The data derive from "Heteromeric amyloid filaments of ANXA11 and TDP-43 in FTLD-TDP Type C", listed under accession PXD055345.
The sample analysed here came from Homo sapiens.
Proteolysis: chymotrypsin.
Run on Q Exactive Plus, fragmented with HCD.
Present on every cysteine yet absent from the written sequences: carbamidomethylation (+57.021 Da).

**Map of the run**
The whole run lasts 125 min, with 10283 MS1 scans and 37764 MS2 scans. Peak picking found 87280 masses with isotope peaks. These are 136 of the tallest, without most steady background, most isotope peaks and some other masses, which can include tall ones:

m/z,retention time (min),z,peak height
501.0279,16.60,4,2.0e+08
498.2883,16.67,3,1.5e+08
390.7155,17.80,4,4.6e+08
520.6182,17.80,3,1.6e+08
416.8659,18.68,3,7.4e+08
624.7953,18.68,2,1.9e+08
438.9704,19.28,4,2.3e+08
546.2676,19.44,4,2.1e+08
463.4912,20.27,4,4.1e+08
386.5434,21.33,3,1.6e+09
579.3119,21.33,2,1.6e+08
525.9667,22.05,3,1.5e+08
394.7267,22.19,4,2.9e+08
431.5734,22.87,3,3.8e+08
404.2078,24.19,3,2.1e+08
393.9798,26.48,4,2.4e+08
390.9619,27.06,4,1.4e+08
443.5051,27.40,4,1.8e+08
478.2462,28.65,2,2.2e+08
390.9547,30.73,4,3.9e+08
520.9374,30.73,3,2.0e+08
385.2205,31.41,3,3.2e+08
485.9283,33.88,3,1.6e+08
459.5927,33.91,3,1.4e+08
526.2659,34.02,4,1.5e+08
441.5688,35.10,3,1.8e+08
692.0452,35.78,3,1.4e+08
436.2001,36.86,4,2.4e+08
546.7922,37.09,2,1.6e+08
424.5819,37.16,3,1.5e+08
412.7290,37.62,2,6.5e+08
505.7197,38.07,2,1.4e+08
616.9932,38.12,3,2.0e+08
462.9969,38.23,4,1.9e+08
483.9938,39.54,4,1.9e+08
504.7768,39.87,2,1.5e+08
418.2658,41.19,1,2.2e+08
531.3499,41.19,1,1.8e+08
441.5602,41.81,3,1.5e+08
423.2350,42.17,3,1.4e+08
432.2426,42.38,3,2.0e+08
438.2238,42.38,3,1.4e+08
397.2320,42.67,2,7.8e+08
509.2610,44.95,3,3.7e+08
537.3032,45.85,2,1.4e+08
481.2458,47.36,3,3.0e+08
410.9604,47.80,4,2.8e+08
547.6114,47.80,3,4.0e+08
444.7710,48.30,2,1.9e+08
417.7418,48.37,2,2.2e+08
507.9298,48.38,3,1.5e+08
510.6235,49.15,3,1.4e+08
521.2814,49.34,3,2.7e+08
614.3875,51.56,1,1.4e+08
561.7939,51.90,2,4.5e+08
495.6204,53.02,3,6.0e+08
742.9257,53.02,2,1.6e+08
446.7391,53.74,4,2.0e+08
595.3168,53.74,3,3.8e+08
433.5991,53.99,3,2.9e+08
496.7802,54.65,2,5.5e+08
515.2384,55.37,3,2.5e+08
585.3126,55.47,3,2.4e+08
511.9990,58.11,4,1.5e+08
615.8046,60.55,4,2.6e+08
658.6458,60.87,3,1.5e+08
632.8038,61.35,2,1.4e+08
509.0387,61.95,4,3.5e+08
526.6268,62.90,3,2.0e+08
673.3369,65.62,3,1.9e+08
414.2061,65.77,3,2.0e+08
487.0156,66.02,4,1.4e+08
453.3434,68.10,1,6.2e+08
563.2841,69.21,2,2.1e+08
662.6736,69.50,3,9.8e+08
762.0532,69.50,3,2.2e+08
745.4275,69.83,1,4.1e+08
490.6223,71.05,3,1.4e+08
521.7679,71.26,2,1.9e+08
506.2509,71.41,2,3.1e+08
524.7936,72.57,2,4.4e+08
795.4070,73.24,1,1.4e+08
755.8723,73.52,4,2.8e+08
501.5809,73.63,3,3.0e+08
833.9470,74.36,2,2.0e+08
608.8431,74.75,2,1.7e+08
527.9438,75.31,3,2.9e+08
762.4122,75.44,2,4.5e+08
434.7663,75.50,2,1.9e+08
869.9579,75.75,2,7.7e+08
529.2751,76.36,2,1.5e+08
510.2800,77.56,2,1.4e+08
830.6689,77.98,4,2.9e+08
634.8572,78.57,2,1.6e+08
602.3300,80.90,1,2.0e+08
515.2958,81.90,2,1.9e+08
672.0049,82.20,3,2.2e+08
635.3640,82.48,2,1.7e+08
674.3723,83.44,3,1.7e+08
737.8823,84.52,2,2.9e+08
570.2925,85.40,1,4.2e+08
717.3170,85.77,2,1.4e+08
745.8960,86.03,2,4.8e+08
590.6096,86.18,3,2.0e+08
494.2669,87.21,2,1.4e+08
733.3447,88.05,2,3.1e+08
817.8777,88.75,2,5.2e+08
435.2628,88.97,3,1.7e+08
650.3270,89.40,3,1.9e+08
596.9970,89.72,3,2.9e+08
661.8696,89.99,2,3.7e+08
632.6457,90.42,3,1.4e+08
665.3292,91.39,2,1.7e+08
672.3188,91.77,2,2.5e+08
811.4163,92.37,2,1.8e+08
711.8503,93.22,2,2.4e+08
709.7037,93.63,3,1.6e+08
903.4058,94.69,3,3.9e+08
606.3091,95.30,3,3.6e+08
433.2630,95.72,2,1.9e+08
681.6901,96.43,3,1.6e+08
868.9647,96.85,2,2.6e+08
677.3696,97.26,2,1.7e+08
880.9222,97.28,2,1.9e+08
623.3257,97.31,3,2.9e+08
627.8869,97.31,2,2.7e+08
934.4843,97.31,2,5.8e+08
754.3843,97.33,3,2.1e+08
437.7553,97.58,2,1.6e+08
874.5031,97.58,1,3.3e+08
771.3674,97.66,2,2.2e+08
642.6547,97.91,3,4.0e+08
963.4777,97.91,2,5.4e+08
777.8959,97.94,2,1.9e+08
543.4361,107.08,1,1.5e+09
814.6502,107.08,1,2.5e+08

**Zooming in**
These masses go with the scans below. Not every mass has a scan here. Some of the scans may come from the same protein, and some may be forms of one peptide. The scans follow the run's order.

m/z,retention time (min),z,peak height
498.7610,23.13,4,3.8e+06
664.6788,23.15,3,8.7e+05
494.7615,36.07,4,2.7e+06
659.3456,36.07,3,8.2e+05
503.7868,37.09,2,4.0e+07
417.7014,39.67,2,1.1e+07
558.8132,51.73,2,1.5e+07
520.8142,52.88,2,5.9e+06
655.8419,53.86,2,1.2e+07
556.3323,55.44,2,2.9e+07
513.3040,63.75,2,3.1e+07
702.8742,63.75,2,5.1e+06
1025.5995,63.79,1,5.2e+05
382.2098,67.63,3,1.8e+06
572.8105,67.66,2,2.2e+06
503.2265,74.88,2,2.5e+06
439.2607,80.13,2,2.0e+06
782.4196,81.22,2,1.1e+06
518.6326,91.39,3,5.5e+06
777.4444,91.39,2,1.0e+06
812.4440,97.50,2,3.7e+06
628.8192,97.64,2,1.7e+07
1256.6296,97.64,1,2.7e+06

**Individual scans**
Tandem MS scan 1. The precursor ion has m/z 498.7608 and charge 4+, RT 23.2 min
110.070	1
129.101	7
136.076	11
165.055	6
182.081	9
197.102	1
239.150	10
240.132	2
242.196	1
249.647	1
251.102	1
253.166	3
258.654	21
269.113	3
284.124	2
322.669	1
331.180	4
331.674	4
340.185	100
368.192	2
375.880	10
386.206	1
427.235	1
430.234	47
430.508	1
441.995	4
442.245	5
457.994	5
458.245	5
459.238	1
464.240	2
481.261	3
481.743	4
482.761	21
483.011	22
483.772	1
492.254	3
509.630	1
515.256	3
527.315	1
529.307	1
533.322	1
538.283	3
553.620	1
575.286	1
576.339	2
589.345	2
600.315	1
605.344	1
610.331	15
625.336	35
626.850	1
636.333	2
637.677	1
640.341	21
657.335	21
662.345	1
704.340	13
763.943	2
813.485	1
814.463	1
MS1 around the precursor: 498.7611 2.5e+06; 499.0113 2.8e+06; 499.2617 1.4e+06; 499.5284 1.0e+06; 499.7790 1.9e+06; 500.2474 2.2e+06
Peptide matches:
- IRM[Oxidation]TADGRLPADQRRGY, probability 0.90
Protein: Mitochondrial 2-oxoglutarate/malate carrier protein (SLC25A11, Q02978)
Peak annotations: [(182.08, "y1+"), (340.19, "y5++"), (481.74, "y8++"), (538.28, "y9++"), (430.23, "y11+++"), (492.25, "y13+++"), (704.34, "b6+"), (459.24, "b8++"), (657.34, "b12++"), (331.67, "y5-NH3++"), (636.33, "y11-NH3++"), (253.17, "b2-NH3+"), (640.34, "b6-CH4SO+"), (242.20, "a2+"), (482.76, "precursor-CH4SO++++"), (284.12, "int(PAD)"), (136.08, "imm Y"), (483.01, "precursor-CH4SO++++ M+1")]

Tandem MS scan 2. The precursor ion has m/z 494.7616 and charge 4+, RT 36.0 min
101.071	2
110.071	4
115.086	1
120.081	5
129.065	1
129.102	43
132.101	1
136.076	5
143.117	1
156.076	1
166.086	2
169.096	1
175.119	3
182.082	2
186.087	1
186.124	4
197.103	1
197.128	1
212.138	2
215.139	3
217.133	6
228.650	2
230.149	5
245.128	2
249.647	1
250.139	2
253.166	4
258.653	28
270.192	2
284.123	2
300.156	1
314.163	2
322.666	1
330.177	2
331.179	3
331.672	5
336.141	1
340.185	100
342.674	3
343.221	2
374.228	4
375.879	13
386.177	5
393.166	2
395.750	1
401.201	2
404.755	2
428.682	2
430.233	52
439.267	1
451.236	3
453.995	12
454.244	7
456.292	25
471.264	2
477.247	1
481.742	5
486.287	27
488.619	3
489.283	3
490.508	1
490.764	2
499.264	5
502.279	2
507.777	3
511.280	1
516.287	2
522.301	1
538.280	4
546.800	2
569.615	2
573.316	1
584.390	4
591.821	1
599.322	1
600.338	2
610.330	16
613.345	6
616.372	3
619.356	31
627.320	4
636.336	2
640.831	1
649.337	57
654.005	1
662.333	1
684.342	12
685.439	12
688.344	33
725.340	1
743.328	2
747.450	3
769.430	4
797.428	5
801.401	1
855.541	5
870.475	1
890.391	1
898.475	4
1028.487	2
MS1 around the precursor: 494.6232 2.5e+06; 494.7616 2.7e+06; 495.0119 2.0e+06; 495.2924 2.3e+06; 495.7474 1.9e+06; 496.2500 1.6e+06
Against scan 1, the neutral mass is about 16.00 Da lighter. Recurring here: scan 1's y1+, y5++, y8++, y9++ and y11+++. Shifted by that mass, divided by the ion's charge: that scan's b6+ to 688.34, b8++ to 451.24, b12++ to 649.34.
Peptide matches:
- IRMTADGRLPADQRRGY, probability 0.99
Protein: Mitochondrial 2-oxoglutarate/malate carrier protein (SLC25A11, Q02978)
Peak annotations: [(182.08, "y1+"), (340.19, "y5++"), (481.74, "y8++"), (538.28, "y9++"), (430.23, "y11+++"), (569.62, "y15+++"), (270.19, "b2+"), (502.28, "b4+"), (573.32, "b5+"), (688.34, "b6+"), (451.24, "b8++"), (507.78, "b9++"), (591.82, "b11++"), (649.34, "b12++"), (662.33, "y5-NH3+"), (331.67, "y5-NH3++"), (636.34, "y11-NH3++"), (253.17, "b2-NH3+"), (499.26, "b9-NH3++"), (490.51, "precursor-NH3++++"), (169.10, "int(PA)"), (284.12, "int(PAD)"), (101.07, "imm Q"), (136.08, "imm Y")]

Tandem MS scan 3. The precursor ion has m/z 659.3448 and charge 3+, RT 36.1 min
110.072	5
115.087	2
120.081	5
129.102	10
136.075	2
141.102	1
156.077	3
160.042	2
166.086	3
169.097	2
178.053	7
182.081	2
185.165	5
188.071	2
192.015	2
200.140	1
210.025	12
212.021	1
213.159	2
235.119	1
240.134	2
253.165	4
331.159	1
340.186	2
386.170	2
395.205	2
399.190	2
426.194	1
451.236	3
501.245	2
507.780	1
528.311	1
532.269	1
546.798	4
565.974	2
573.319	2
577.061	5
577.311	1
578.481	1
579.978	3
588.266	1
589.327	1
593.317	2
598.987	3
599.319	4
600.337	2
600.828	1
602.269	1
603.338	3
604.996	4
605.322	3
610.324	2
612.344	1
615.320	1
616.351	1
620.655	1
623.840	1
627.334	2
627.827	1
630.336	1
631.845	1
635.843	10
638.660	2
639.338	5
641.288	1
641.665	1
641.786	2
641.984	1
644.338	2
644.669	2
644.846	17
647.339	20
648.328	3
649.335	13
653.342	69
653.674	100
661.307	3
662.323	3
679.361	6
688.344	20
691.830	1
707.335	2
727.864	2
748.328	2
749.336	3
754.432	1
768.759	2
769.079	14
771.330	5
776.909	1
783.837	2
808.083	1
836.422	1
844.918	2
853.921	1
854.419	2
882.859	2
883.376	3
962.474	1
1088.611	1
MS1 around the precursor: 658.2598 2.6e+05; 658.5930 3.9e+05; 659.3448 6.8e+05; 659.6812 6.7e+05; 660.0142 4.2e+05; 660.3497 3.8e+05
Same neutral mass as scan 2, in a different charge state and at about the same time. The peaks in common include that scan's b5+, b6+, b8++, b9++, b12++, y1+ and y5++.
Peptide matches:
- IRMTADGRLPADQRRGY, probability 0.99
Protein: Mitochondrial 2-oxoglutarate/malate carrier protein (SLC25A11, Q02978)
Peak annotations: [(182.08, "y1+"), (395.21, "y3+"), (679.36, "y5+"), (340.19, "y5++"), (962.47, "y8+"), (644.85, "y11++"), (853.92, "y15++"), (573.32, "b5+"), (688.34, "b6+"), (451.24, "b8++"), (507.78, "b9++"), (649.34, "b12++"), (635.84, "y11-H2O++"), (844.92, "y15-H2O++"), (253.17, "b2-NH3+"), (653.34, "precursor-H2O+++"), (653.67, "precursor-NH3+++"), (141.10, "int(PA-CO)"), (169.10, "int(PA)"), (136.08, "imm Y"), (854.42, "y15++ M+1")]

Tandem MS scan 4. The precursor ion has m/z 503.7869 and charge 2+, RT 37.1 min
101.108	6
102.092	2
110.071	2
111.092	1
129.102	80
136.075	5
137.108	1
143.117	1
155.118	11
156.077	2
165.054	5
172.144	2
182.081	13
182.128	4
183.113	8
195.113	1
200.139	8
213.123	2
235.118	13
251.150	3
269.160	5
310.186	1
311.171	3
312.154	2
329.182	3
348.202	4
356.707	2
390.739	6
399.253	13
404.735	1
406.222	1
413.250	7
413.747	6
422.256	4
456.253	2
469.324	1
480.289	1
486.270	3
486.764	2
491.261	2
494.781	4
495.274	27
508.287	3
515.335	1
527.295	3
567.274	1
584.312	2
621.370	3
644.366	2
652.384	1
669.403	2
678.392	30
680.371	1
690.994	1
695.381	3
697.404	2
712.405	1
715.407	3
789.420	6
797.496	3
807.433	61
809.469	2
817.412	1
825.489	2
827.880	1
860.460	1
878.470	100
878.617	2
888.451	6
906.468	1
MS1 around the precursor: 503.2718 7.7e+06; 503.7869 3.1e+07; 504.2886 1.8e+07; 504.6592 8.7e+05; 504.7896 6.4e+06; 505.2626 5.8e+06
Peptide matches:
- KAEGLRGIY, probability 0.99
Protein: Mitochondrial 2-oxoglutarate/malate carrier protein (SLC25A11, Q02978)
Peak annotations: [(182.08, "y1+"), (508.29, "y4+"), (621.37, "y5+"), (678.39, "y6+"), (807.43, "y7+"), (878.47, "y8+"), (200.14, "b2+"), (329.18, "b3+"), (712.41, "b7+"), (356.71, "b7++"), (825.49, "b8+"), (413.25, "b8++"), (491.26, "y4-NH3+"), (789.42, "y7-H2O+"), (860.46, "y8-H2O+"), (182.13, "b2-H2O+"), (183.11, "b2-NH3+"), (311.17, "b3-H2O+"), (312.15, "b3-NH3+"), (695.38, "b7-NH3+"), (404.74, "b8-NH3++"), (101.11, "a1+"), (172.14, "a2+"), (797.50, "a8+"), (494.78, "precursor-H2O++"), (495.27, "precursor-NH3++"), (456.25, "int(EGLR)"), (136.08, "imm Y")]

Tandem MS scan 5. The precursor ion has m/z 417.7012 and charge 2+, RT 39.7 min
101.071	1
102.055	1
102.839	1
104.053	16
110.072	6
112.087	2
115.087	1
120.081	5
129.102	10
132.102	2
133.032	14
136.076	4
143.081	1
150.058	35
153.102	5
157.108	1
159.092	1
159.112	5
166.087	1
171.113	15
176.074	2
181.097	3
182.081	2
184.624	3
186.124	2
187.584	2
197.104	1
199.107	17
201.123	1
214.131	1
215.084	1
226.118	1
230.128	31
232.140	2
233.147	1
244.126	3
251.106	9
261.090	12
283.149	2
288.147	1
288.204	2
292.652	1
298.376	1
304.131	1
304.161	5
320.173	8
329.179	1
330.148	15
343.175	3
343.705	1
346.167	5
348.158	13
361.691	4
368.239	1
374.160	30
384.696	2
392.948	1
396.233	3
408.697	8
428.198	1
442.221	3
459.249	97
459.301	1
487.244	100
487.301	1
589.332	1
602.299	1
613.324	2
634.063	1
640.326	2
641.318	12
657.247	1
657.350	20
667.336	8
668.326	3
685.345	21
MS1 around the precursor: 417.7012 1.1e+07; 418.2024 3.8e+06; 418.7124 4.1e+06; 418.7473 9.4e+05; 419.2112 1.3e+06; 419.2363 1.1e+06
Peptide matches:
- RGCIPTM, probability 0.99
Protein: Mitochondrial 2-oxoglutarate/malate carrier protein (SLC25A11, Q02978)
Peak annotations: [(150.06, "y1+"), (251.11, "y2+"), (348.16, "y3+"), (214.13, "b2+"), (374.16, "b3+"), (487.24, "b4+"), (244.13, "b4++"), (292.65, "b5++"), (685.35, "b6+"), (343.18, "b6++"), (330.15, "y3-H2O+"), (197.10, "b2-NH3+"), (667.34, "b6-H2O+"), (346.17, "a3+"), (459.25, "a4+"), (657.35, "a6+"), (408.70, "precursor-H2O++"), (171.11, "int(PT-CO)"), (181.10, "int(PT-H2O)"), (199.11, "int(PT)"), (428.20, "int(GCIP)"), (104.05, "imm M"), (112.09, "imm R-NH3")]

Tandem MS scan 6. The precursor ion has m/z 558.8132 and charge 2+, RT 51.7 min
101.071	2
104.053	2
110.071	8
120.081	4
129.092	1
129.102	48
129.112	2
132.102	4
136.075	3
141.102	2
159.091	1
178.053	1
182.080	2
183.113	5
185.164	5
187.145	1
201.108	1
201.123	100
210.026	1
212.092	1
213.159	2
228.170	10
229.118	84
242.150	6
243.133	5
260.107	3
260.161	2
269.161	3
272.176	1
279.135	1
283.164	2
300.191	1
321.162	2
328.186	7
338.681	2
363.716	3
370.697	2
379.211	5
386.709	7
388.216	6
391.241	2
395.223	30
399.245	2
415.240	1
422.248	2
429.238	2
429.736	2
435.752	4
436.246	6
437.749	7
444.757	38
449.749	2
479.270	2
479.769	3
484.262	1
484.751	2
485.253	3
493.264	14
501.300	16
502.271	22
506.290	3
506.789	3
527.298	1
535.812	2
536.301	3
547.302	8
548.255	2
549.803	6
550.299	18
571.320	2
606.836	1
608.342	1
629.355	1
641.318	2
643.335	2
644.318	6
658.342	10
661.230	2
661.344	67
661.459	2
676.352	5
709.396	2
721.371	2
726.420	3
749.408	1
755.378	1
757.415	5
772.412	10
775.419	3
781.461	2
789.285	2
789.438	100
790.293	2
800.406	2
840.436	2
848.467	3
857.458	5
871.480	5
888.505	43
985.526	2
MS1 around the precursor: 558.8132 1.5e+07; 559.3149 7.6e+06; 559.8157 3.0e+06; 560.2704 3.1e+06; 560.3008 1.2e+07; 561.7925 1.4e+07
Peptide matches:
- DLVKNRMQL, probability 0.99
Protein: Mitochondrial 2-oxoglutarate/malate carrier protein (SLC25A11, Q02978)
Peak annotations: [(132.10, "y1+"), (260.16, "y2+"), (547.30, "y4+"), (661.34, "y5+"), (789.44, "y6+"), (395.22, "y6++"), (888.51, "y7+"), (444.76, "y7++"), (501.30, "y8++"), (229.12, "b2+"), (328.19, "b3+"), (726.42, "b6+"), (363.72, "b6++"), (857.46, "b7+"), (429.24, "b7++"), (985.53, "b8+"), (493.26, "b8++"), (242.15, "y2-H2O+"), (243.13, "y2-NH3+"), (644.32, "y5-NH3+"), (772.41, "y6-NH3+"), (386.71, "y6-NH3++"), (871.48, "y7-NH3+"), (436.25, "y7-NH3++"), (709.40, "b6-NH3+"), (840.44, "b7-NH3+"), (484.26, "b8-H2O++"), (484.75, "b8-NH3++"), (201.12, "a2+"), (300.19, "a3+"), (549.80, "precursor-H2O++"), (550.30, "precursor-NH3++"), (185.16, "int(LV-CO)"), (213.16, "int(LV)"), (228.17, "int(VK)"), (260.11, "int(MQ)"), (399.25, "int(KNR)"), (101.07, "imm Q"), (104.05, "imm M"), (129.11, "imm R"), (429.74, "b7++ M+1"), (485.25, "b8-NH3++ M+1")]

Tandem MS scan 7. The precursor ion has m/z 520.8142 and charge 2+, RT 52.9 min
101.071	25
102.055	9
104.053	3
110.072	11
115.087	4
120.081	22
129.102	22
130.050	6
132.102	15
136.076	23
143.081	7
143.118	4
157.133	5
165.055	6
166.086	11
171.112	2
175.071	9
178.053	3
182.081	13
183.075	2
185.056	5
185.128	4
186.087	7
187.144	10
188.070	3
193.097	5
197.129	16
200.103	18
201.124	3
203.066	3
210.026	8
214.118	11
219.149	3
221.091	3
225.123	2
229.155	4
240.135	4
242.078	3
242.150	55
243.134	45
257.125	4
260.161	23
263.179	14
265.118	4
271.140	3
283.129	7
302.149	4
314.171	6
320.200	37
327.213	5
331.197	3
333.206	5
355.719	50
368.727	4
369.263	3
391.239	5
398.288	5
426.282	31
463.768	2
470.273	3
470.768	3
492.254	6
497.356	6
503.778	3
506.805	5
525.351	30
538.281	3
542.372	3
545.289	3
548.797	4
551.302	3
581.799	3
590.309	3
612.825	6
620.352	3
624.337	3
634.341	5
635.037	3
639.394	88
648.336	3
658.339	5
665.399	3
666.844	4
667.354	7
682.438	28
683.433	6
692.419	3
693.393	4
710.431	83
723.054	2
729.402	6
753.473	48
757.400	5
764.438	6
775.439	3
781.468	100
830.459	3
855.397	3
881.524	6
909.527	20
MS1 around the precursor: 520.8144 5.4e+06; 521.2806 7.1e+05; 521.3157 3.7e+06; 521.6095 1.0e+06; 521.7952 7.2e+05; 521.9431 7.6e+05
Peptide matches:
- RAVVVNAAQL, probability 0.99
Protein: Mitochondrial 2-oxoglutarate/malate carrier protein (SLC25A11, Q02978)
Peak annotations: [(132.10, "y1+"), (260.16, "y2+"), (331.20, "y3+"), (327.21, "b3+"), (426.28, "b4+"), (525.35, "b5+"), (263.18, "b5++"), (639.39, "b6+"), (320.20, "b6++"), (710.43, "b7+"), (355.72, "b7++"), (781.47, "b8+"), (391.24, "b8++"), (909.53, "b9+"), (242.15, "y2-H2O+"), (243.13, "y2-NH3+"), (314.17, "y3-NH3+"), (692.42, "b7-H2O+"), (764.44, "b8-NH3+"), (398.29, "a4+"), (497.36, "a5+"), (682.44, "a7+"), (753.47, "a8+"), (115.09, "int(AA-CO)"), (143.08, "int(AA)"), (143.12, "int(AV-CO)"), (171.11, "int(AV)"), (186.09, "int(NA)"), (200.10, "int(AQ)"), (214.12, "int(VN)"), (257.13, "int(NAA)"), (271.14, "int(AAQ)"), (101.07, "imm Q")]

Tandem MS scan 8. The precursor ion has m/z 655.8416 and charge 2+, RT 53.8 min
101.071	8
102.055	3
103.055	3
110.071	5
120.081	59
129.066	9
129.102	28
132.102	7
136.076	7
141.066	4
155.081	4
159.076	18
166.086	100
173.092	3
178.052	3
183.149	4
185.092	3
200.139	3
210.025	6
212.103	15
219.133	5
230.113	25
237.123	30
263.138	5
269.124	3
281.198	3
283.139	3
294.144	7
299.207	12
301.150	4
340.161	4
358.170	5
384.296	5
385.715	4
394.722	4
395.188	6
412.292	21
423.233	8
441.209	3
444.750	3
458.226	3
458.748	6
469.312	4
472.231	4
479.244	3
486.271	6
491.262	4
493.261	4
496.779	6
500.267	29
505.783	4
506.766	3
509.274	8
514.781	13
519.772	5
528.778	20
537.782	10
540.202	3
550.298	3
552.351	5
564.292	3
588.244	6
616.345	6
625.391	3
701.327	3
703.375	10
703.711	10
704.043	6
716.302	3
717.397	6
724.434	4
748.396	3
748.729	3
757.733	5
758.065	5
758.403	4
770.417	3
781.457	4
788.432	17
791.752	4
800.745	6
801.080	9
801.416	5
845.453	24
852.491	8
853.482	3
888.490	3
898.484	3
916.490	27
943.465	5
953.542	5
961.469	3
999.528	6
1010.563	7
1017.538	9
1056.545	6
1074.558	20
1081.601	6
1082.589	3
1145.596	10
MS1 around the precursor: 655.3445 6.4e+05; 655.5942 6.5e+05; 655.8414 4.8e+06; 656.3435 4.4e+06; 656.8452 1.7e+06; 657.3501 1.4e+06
Peptide matches:
- KAVIGM[Oxidation]TAGATGAF, probability 0.99
Protein: Mitochondrial 2-oxoglutarate/malate carrier protein (SLC25A11, Q02978)
Peak annotations: [(166.09, "y1+"), (237.12, "y2+"), (294.14, "y3+"), (395.19, "y4+"), (200.14, "b2+"), (299.21, "b3+"), (412.29, "b4+"), (469.31, "b5+"), (616.35, "b6+"), (717.40, "b7+"), (788.43, "b8+"), (394.72, "b8++"), (845.45, "b9+"), (423.23, "b9++"), (916.49, "b10+"), (458.75, "b10++"), (1017.54, "b11+"), (509.27, "b11++"), (1074.56, "b12+"), (537.78, "b12++"), (1145.60, "b13+"), (281.20, "b3-H2O+"), (552.35, "b6-CH4SO+"), (724.43, "b8-CH4SO+"), (770.42, "b8-H2O+"), (385.72, "b8-H2O++"), (781.46, "b9-CH4SO+"), (852.49, "b10-CH4SO+"), (898.48, "b10-H2O+"), (953.54, "b11-CH4SO+"), (999.53, "b11-H2O+"), (500.27, "b11-H2O++"), (1010.56, "b12-CH4SO+"), (1056.55, "b12-H2O+"), (528.78, "b12-H2O++"), (1081.60, "b13-CH4SO+"), (564.29, "b13-H2O++"), (384.30, "a4+"), (888.49, "a10+"), (101.07, "int(AG-CO)"), (129.07, "int(AG)"), (141.07, "int(TG-H2O)"), (155.08, "int(TA-H2O)"), (159.08, "int(TG)"), (173.09, "int(TA)"), (212.10, "int(TAG-H2O)"), (230.11, "int(TAG)"), (301.15, "int(TAGA)"), (120.08, "imm F")]

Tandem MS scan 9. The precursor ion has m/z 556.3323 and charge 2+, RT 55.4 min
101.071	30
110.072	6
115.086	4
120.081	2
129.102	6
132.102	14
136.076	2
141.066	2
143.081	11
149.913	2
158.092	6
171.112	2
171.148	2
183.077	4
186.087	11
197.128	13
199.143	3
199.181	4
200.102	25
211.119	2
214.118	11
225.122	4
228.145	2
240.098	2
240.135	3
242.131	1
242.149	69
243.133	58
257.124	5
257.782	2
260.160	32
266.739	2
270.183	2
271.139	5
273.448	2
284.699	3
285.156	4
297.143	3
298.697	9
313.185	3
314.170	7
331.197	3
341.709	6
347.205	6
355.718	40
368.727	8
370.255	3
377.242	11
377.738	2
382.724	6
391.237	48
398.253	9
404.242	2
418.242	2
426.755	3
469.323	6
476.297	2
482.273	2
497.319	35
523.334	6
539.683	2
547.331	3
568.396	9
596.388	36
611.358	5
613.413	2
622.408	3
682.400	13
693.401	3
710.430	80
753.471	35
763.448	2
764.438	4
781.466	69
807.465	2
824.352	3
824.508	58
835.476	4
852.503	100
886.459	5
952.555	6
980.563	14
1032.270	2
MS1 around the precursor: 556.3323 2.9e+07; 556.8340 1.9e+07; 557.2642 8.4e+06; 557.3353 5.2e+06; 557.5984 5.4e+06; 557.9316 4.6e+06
Against scan 7, the neutral mass is about 71.04 Da heavier. The peaks in common include that scan's y1+, y2+ and y3+. Shifted by that mass, divided by the ion's charge: that scan's b3+ to 398.25 (b4+ here), b4+ to 497.32 (b5+ here), b5+ to 596.39 (b6+ here), b5++ to 298.70 (b6++ here), b6+ to 710.43 (b7+ here).
Peptide matches:
- ARAVVVNAAQL, probability 0.99
Protein: Mitochondrial 2-oxoglutarate/malate carrier protein (SLC25A11, Q02978)
Peak annotations: [(132.10, "y1+"), (260.16, "y2+"), (331.20, "y3+"), (228.15, "b2+"), (398.25, "b4+"), (497.32, "b5+"), (596.39, "b6+"), (298.70, "b6++"), (710.43, "b7+"), (355.72, "b7++"), (781.47, "b8+"), (391.24, "b8++"), (852.50, "b9+"), (426.76, "b9++"), (980.56, "b10+"), (242.15, "y2-H2O+"), (243.13, "y2-NH3+"), (313.19, "y3-H2O+"), (314.17, "y3-NH3+"), (211.12, "b2-NH3+"), (693.40, "b7-NH3+"), (347.21, "b7-NH3++"), (763.45, "b8-H2O+"), (764.44, "b8-NH3+"), (382.72, "b8-NH3++"), (835.48, "b9-NH3+"), (418.24, "b9-NH3++"), (482.27, "b10-NH3++"), (370.26, "a4+"), (469.32, "a5+"), (568.40, "a6+"), (753.47, "a8+"), (824.51, "a9+"), (547.33, "precursor-H2O++"), (115.09, "int(AA-CO)"), (143.08, "int(AA)"), (158.09, "int(NA-CO)"), (171.11, "int(AV)"), (171.15, "int(VV-CO)"), (186.09, "int(NA)"), (199.14, "int(VV)"), (200.10, "int(AQ)"), (214.12, "int(VN)"), (257.12, "int(NAA)"), (270.18, "int(AVV)"), (271.14, "int(AAQ)"), (285.16, "int(VNA)"), (101.07, "imm Q")]

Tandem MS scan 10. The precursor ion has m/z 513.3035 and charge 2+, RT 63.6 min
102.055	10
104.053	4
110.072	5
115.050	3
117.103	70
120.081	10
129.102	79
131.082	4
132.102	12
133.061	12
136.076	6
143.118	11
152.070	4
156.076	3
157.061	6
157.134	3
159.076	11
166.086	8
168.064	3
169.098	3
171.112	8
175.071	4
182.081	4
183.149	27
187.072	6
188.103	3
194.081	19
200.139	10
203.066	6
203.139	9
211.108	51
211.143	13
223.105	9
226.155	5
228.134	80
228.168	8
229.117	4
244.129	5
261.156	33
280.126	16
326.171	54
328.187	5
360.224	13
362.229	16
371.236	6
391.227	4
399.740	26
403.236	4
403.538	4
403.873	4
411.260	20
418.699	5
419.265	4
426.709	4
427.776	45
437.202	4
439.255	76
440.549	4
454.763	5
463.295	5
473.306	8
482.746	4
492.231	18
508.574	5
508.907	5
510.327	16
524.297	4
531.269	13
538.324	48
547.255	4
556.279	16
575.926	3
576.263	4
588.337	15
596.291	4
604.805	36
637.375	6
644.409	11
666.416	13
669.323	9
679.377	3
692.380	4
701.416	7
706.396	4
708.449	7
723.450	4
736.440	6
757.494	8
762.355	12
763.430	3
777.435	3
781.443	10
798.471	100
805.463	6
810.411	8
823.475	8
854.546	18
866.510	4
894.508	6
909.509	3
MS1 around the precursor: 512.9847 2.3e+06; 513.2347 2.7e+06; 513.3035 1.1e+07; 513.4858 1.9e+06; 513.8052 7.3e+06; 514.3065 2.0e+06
Peptide matches:
- VQPLDLVKN, probability 0.99
Protein: Mitochondrial 2-oxoglutarate/malate carrier protein (SLC25A11, Q02978)
Peak annotations: [(133.06, "y1+"), (261.16, "y2+"), (360.22, "y3+"), (473.31, "y4+"), (588.34, "y5+"), (701.42, "y6+"), (798.47, "y7+"), (399.74, "y7++"), (228.13, "b2+"), (115.05, "y1-H2O+"), (244.13, "y2-NH3+"), (781.44, "y7-NH3+"), (391.23, "y7-NH3++"), (909.51, "y8-NH3+"), (454.76, "y8-H2O++"), (211.11, "b2-NH3+"), (200.14, "a2+"), (326.17, "int(PLD)"), (328.19, "int(DLV)"), (439.26, "int(PLDL)"), (538.32, "int(PLDLV)"), (666.42, "int(PLDLVK)")]

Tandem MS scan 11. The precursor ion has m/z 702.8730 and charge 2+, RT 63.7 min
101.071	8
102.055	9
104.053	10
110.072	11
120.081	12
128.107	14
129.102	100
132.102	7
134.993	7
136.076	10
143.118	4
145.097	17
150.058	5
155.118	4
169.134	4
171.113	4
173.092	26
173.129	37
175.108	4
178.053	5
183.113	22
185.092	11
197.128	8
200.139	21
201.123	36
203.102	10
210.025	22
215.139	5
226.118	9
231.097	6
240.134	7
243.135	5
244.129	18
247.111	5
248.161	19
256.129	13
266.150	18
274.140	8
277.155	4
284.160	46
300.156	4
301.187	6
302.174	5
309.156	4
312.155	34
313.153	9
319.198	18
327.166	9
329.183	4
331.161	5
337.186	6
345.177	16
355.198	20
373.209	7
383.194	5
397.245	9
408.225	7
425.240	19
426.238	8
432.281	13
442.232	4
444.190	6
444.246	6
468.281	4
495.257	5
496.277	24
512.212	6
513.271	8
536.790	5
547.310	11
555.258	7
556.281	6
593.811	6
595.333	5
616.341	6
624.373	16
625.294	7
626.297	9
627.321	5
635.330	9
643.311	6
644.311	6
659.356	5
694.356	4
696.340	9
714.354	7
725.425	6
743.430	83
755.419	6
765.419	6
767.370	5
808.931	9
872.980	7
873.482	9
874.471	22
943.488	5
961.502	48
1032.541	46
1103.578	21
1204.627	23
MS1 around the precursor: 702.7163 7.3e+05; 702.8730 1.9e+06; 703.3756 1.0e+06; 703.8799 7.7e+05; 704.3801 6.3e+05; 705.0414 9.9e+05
Peptide matches:
- VTTAASMPVDIAKT, probability 0.99
Protein: Mitochondrial 2-oxoglutarate/malate carrier protein (SLC25A11, Q02978)
Peak annotations: [(248.16, "y2+"), (319.20, "y3+"), (432.28, "y4+"), (547.31, "y5+"), (743.43, "y7+"), (874.47, "y8+"), (961.50, "y9+"), (1032.54, "y10+"), (1103.58, "y11+"), (1204.63, "y12+"), (201.12, "b2+"), (302.17, "b3+"), (373.21, "b4+"), (444.25, "b5+"), (102.06, "y1-H2O+"), (301.19, "y3-H2O+"), (725.43, "y7-H2O+"), (943.49, "y9-H2O+"), (593.81, "y12-H2O++"), (183.11, "b2-H2O+"), (284.16, "b3-H2O+"), (355.20, "b4-H2O+"), (426.24, "b5-H2O+"), (513.27, "b6-H2O+"), (644.31, "b7-H2O+"), (173.13, "a2+"), (694.36, "precursor-NH3++"), (145.10, "int(TA-CO)"), (169.13, "int(PV-CO)"), (173.09, "int(TA)"), (175.11, "int(TT-CO)"), (185.09, "int(TT-H2O)"), (197.13, "int(PV)"), (200.14, "int(AK)"), (203.10, "int(TT)"), (226.12, "int(TAA-H2O)"), (244.13, "int(TAA)"), (256.13, "int(TTA-H2O)"), (274.14, "int(TTA)"), (300.16, "int(DIA)"), (312.16, "int(PVD)"), (331.16, "int(TAAS)"), (345.18, "int(TTAA)"), (425.24, "int(PVDI)"), (496.28, "int(PVDIA)"), (624.37, "int(PVDIAK)"), (104.05, "imm M")]

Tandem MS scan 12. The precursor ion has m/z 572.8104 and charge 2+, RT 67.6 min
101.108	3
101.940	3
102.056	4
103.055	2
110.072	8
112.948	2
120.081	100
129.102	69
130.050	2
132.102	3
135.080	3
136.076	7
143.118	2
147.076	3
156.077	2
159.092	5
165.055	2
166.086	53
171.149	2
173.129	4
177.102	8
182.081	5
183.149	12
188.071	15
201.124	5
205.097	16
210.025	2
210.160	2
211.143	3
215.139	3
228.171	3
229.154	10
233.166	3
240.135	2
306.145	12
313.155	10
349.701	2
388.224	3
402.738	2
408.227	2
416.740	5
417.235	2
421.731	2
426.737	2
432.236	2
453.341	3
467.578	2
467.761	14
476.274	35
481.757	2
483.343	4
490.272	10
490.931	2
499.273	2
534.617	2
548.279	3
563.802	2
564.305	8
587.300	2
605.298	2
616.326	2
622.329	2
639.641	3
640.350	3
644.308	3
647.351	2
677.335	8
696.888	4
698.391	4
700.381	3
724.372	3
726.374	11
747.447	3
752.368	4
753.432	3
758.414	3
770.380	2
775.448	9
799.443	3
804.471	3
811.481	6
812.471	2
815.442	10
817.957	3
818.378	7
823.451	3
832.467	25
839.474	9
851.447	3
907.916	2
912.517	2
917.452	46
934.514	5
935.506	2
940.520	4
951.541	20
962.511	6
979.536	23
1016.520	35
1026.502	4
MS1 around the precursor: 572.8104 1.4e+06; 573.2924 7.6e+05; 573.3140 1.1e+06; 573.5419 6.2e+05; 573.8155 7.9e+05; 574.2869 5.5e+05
Peptide matches:
- KVVRYEGFF, probability 0.99
Protein: Mitochondrial 2-oxoglutarate/malate carrier protein (SLC25A11, Q02978)
Peak annotations: [(166.09, "y1+"), (313.16, "y2+"), (818.38, "y6+"), (917.45, "y7+"), (1016.52, "y8+"), (228.17, "b2+"), (483.34, "b4+"), (775.45, "b6+"), (388.22, "b6++"), (832.47, "b7+"), (416.74, "b7++"), (979.54, "b8+"), (490.27, "b8++"), (210.16, "b2-H2O+"), (211.14, "b2-NH3+"), (233.17, "b4-H2O++"), (758.41, "b6-NH3+"), (815.44, "b7-NH3+"), (408.23, "b7-NH3++"), (962.51, "b8-NH3+"), (481.76, "b8-NH3++"), (101.11, "a1+"), (747.45, "a6+"), (804.47, "a7+"), (951.54, "a8+"), (563.80, "precursor-H2O++"), (177.10, "int(GF-CO)"), (205.10, "int(GF)"), (548.28, "int(VRYE)"), (102.06, "imm E"), (120.08, "imm F"), (136.08, "imm Y")]

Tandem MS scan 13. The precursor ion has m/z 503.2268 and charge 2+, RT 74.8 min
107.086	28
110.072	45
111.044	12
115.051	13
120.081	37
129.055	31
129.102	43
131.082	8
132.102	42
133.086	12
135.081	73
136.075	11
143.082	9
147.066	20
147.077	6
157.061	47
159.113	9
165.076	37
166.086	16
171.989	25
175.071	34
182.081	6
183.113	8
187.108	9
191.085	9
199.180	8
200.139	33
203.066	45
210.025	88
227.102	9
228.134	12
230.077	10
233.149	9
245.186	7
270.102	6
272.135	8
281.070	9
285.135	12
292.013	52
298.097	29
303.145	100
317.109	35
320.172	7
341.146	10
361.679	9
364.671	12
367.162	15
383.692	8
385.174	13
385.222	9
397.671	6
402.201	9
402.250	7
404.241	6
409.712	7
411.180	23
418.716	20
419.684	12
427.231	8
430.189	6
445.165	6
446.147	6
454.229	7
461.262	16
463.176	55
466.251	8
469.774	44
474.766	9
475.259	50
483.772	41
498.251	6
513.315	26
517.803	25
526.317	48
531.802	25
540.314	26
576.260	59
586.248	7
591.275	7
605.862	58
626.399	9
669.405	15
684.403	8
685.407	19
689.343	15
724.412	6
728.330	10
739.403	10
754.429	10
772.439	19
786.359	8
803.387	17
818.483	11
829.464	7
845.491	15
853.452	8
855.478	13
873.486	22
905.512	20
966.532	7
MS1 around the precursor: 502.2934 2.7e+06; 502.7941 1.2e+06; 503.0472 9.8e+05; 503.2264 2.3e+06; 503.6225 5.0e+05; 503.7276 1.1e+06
Peptide matches:
- SDNILCHF, probability 0.99
Protein: Mitochondrial 2-oxoglutarate/malate carrier protein (SLC25A11, Q02978)
Peak annotations: [(166.09, "y1+"), (303.15, "y2+"), (463.18, "y3+"), (576.26, "y4+"), (689.34, "y5+"), (803.39, "y6+"), (402.20, "y6++"), (203.07, "b2+"), (317.11, "b3+"), (430.19, "b4+"), (285.14, "y2-H2O+"), (445.17, "y3-H2O+"), (786.36, "y6-NH3+"), (175.07, "a2+"), (411.18, "int(LCH)"), (110.07, "imm H"), (120.08, "imm F")]

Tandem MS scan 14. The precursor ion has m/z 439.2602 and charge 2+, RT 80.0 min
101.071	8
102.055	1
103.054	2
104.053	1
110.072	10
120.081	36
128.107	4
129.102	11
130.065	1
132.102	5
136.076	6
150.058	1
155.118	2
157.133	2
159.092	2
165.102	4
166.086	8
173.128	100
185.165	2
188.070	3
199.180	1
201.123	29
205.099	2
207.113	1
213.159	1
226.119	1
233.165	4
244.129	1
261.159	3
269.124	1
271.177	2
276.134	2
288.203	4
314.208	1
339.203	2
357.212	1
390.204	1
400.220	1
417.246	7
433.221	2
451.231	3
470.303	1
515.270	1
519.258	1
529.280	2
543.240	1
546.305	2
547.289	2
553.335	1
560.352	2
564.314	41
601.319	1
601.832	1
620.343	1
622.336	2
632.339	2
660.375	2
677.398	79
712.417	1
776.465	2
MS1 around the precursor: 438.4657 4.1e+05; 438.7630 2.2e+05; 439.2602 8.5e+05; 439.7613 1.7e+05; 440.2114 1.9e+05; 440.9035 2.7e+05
Peptide matches:
- TVLFERL, probability 0.98
Protein: Mitochondrial 2-oxoglutarate/malate carrier protein (SLC25A11, Q02978) (or a close relative)
Peak annotations: [(132.10, "y1+"), (288.20, "y2+"), (417.25, "y3+"), (564.31, "y4+"), (677.40, "y5+"), (339.20, "y5++"), (776.47, "y6+"), (201.12, "b2+"), (314.21, "b3+"), (271.18, "y2-NH3+"), (400.22, "y3-NH3+"), (546.31, "y4-H2O+"), (547.29, "y4-NH3+"), (660.38, "y5-NH3+"), (173.13, "a2+"), (185.17, "int(VL-CO)"), (213.16, "int(VL)"), (233.17, "int(LF-CO)"), (261.16, "int(LF)"), (390.20, "int(LFE)"), (433.22, "int(FER)"), (102.06, "imm E"), (120.08, "imm F")]

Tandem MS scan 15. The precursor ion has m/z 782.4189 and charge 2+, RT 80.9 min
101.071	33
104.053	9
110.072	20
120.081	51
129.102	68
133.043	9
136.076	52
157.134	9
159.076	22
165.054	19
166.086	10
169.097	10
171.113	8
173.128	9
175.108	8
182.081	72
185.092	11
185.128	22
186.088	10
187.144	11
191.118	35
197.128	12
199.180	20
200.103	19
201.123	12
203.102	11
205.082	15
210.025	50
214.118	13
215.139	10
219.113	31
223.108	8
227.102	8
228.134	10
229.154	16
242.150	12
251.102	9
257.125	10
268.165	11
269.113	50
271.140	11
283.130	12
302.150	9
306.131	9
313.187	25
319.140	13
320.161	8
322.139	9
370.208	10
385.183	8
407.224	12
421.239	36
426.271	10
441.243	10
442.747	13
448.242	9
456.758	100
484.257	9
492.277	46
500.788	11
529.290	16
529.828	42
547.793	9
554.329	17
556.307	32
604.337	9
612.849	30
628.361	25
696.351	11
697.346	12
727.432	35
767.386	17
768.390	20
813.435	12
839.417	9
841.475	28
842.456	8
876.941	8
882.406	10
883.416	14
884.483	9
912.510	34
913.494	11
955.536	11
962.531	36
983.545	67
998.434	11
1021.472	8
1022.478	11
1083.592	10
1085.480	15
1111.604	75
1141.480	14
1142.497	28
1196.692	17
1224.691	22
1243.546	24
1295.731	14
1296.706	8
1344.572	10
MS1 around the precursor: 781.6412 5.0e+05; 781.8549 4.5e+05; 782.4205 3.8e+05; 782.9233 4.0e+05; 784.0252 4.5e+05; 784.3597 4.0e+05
Peptide matches:
- MARAVVVNAAQLASY, probability 0.99
Protein: Mitochondrial 2-oxoglutarate/malate carrier protein (SLC25A11, Q02978)
Peak annotations: [(182.08, "y1+"), (269.11, "y2+"), (529.29, "b5+"), (628.36, "b6+"), (727.43, "b7+"), (841.48, "b8+"), (421.24, "b8++"), (912.51, "b9+"), (456.76, "b9++"), (983.55, "b10+"), (492.28, "b10++"), (1111.60, "b11+"), (556.31, "b11++"), (1224.69, "b12+"), (612.85, "b12++"), (1295.73, "b13+"), (251.10, "y2-H2O+"), (322.14, "y3-H2O+"), (448.24, "b9-NH3++"), (547.79, "b11-NH3++"), (604.34, "b12-NH3++"), (1196.69, "a12+"), (257.13, "int(NAA)"), (271.14, "int(AAQ)"), (313.19, "int(VVN)"), (385.18, "int(NAAQ)"), (101.07, "imm Q"), (104.05, "imm M"), (136.08, "imm Y")]

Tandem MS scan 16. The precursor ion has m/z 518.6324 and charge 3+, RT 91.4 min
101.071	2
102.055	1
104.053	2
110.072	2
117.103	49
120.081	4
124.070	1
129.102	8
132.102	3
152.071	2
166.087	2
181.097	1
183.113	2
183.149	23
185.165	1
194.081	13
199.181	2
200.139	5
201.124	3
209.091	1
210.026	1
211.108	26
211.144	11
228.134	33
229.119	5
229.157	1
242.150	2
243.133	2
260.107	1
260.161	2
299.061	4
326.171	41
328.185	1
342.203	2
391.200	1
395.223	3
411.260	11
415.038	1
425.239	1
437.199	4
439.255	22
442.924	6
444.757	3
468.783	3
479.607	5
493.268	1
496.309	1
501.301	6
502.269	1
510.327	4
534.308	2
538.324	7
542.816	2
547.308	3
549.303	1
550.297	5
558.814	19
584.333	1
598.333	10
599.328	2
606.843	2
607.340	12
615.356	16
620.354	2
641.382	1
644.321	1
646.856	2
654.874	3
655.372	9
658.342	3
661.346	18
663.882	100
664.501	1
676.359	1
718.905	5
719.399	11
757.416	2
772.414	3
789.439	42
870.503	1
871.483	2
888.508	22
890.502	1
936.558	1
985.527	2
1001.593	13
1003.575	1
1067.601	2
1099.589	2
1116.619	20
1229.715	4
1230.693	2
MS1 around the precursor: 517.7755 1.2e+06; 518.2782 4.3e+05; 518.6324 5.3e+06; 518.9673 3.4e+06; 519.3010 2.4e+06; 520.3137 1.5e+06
Against scan 6, this peptide measures about 437.26 Da heavier. The peaks in common include scan 6's y2+, y4+, y5+, y6+, y6++, y7+, y7++ and y8++.
Peptide matches:
- VQPLDLVKNRMQL, probability 0.99
Protein: Mitochondrial 2-oxoglutarate/malate carrier protein (SLC25A11, Q02978)
Peak annotations: [(132.10, "y1+"), (260.16, "y2+"), (391.20, "y3+"), (547.31, "y4+"), (661.35, "y5+"), (789.44, "y6+"), (395.22, "y6++"), (888.51, "y7+"), (444.76, "y7++"), (1001.59, "y8+"), (501.30, "y8++"), (1116.62, "y9+"), (558.81, "y9++"), (1229.72, "y10+"), (615.36, "y10++"), (663.88, "y11++"), (442.92, "y11+++"), (228.13, "b2+"), (242.15, "y2-H2O+"), (243.13, "y2-NH3+"), (644.32, "y5-NH3+"), (772.41, "y6-NH3+"), (871.48, "y7-NH3+"), (1099.59, "y9-NH3+"), (550.30, "y9-NH3++"), (606.84, "y10-NH3++"), (654.87, "y11-H2O++"), (655.37, "y11-NH3++"), (718.91, "y12-H2O++"), (719.40, "y12-NH3++"), (211.11, "b2-NH3+"), (200.14, "a2+"), (183.15, "int(PL-CO)"), (201.12, "int(LD-CO)"), (211.14, "int(PL)"), (229.12, "int(LD)"), (260.11, "int(MQ)"), (326.17, "int(PLD)"), (328.19, "int(DLV)"), (342.20, "int(LDL)"), (439.26, "int(PLDL)"), (538.32, "int(PLDLV)"), (101.07, "imm Q"), (104.05, "imm M")]

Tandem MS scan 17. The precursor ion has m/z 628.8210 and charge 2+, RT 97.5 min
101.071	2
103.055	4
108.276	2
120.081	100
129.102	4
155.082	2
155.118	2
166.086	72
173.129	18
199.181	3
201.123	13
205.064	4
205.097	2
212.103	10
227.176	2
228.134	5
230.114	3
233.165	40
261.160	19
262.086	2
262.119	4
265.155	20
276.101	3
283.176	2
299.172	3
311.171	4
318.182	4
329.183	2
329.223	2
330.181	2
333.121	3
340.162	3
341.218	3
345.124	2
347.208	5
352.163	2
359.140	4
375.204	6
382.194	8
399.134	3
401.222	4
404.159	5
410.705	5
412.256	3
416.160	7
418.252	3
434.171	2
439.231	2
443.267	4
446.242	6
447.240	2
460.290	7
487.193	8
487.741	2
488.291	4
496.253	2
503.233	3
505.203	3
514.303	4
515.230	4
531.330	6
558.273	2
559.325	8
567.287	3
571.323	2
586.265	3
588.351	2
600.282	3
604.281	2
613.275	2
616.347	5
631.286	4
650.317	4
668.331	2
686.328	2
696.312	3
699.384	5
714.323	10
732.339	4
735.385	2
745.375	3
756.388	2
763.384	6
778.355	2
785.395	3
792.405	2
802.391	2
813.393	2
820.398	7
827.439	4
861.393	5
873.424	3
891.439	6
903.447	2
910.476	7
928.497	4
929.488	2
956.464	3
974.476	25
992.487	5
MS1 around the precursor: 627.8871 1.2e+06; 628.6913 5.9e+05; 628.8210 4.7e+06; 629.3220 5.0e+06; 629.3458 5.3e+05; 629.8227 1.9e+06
Peptide matches:
- LFGGLAGM[Oxidation]GATVF, probability 0.99
Protein: Mitochondrial 2-oxoglutarate/malate carrier protein (SLC25A11, Q02978)
Peak annotations: [(166.09, "y1+"), (265.16, "y2+"), (261.16, "b2+"), (318.18, "b3+"), (375.20, "b4+"), (488.29, "b5+"), (559.33, "b6+"), (616.35, "b7+"), (763.38, "b8+"), (820.40, "b9+"), (891.44, "b10+"), (992.49, "b11+"), (699.38, "b8-CH4SO+"), (745.38, "b8-H2O+"), (802.39, "b9-H2O+"), (827.44, "b10-CH4SO+"), (873.42, "b10-H2O+"), (974.48, "b11-H2O+"), (233.17, "a2+"), (347.21, "a4+"), (460.29, "a5+"), (531.33, "a6+"), (588.35, "a7+"), (735.39, "a8+"), (792.41, "a9+"), (173.13, "int(TV-CO)"), (201.12, "int(TV)"), (205.06, "int(GM[Oxidation])"), (205.10, "int(FG)"), (212.10, "int(GAT-H2O)"), (228.13, "int(GGL)"), (230.11, "int(GAT)"), (262.09, "int(GM[Oxidation]G)"), (262.12, "int(FGG)"), (276.10, "int(AGM[Oxidation])"), (299.17, "int(GGLA)"), (329.18, "int(GATV)"), (333.12, "int(AGM[Oxidation]G)"), (120.08, "imm F")]

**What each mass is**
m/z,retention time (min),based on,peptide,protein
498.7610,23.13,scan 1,IRM[Oxidation]TADGRLPADQRRGY,SLC25A11
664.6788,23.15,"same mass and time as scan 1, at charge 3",IRM[Oxidation]TADGRLPADQRRGY,SLC25A11
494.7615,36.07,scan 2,IRMTADGRLPADQRRGY,SLC25A11
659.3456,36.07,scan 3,IRMTADGRLPADQRRGY,SLC25A11
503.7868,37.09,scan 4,KAEGLRGIY,SLC25A11
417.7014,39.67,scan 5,RGCIPTM,SLC25A11
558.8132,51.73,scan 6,DLVKNRMQL,SLC25A11
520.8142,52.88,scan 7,RAVVVNAAQL,SLC25A11
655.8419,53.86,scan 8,KAVIGM[Oxidation]TAGATGAF,SLC25A11
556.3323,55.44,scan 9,ARAVVVNAAQL,SLC25A11
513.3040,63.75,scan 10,VQPLDLVKN,SLC25A11
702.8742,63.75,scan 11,VTTAASMPVDIAKT,SLC25A11
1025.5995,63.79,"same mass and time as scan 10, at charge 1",VQPLDLVKN,SLC25A11
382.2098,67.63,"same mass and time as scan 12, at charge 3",KVVRYEGFF,SLC25A11
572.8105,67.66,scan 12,KVVRYEGFF,SLC25A11
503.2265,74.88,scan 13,SDNILCHF,SLC25A11
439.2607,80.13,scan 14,TVLFERL,SLC25A11 (or a close relative)
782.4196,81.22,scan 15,MARAVVVNAAQLASY,SLC25A11
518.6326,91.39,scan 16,VQPLDLVKNRMQL,SLC25A11
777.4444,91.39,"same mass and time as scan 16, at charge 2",VQPLDLVKNRMQL,SLC25A11
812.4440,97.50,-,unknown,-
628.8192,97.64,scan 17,LFGGLAGM[Oxidation]GATVF,SLC25A11
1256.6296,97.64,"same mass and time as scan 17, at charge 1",LFGGLAGM[Oxidation]GATVF,SLC25A11

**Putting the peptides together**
- Scans 1, 2, 3, 4, 5, 6, 7, 8, 9, 10, 11, 12, 13, 14, 15, 16 and 17: 15 peptides of Mitochondrial 2-oxoglutarate/malate carrier protein (SLC25A11, Q02978). These scans cover residues 26-51, 73-81, 103-109, 122-135, 145-161, 182-202, 216-223, 232-245 and 268-276 of its 314 residues. 1 of the peptides could also come from a close relative.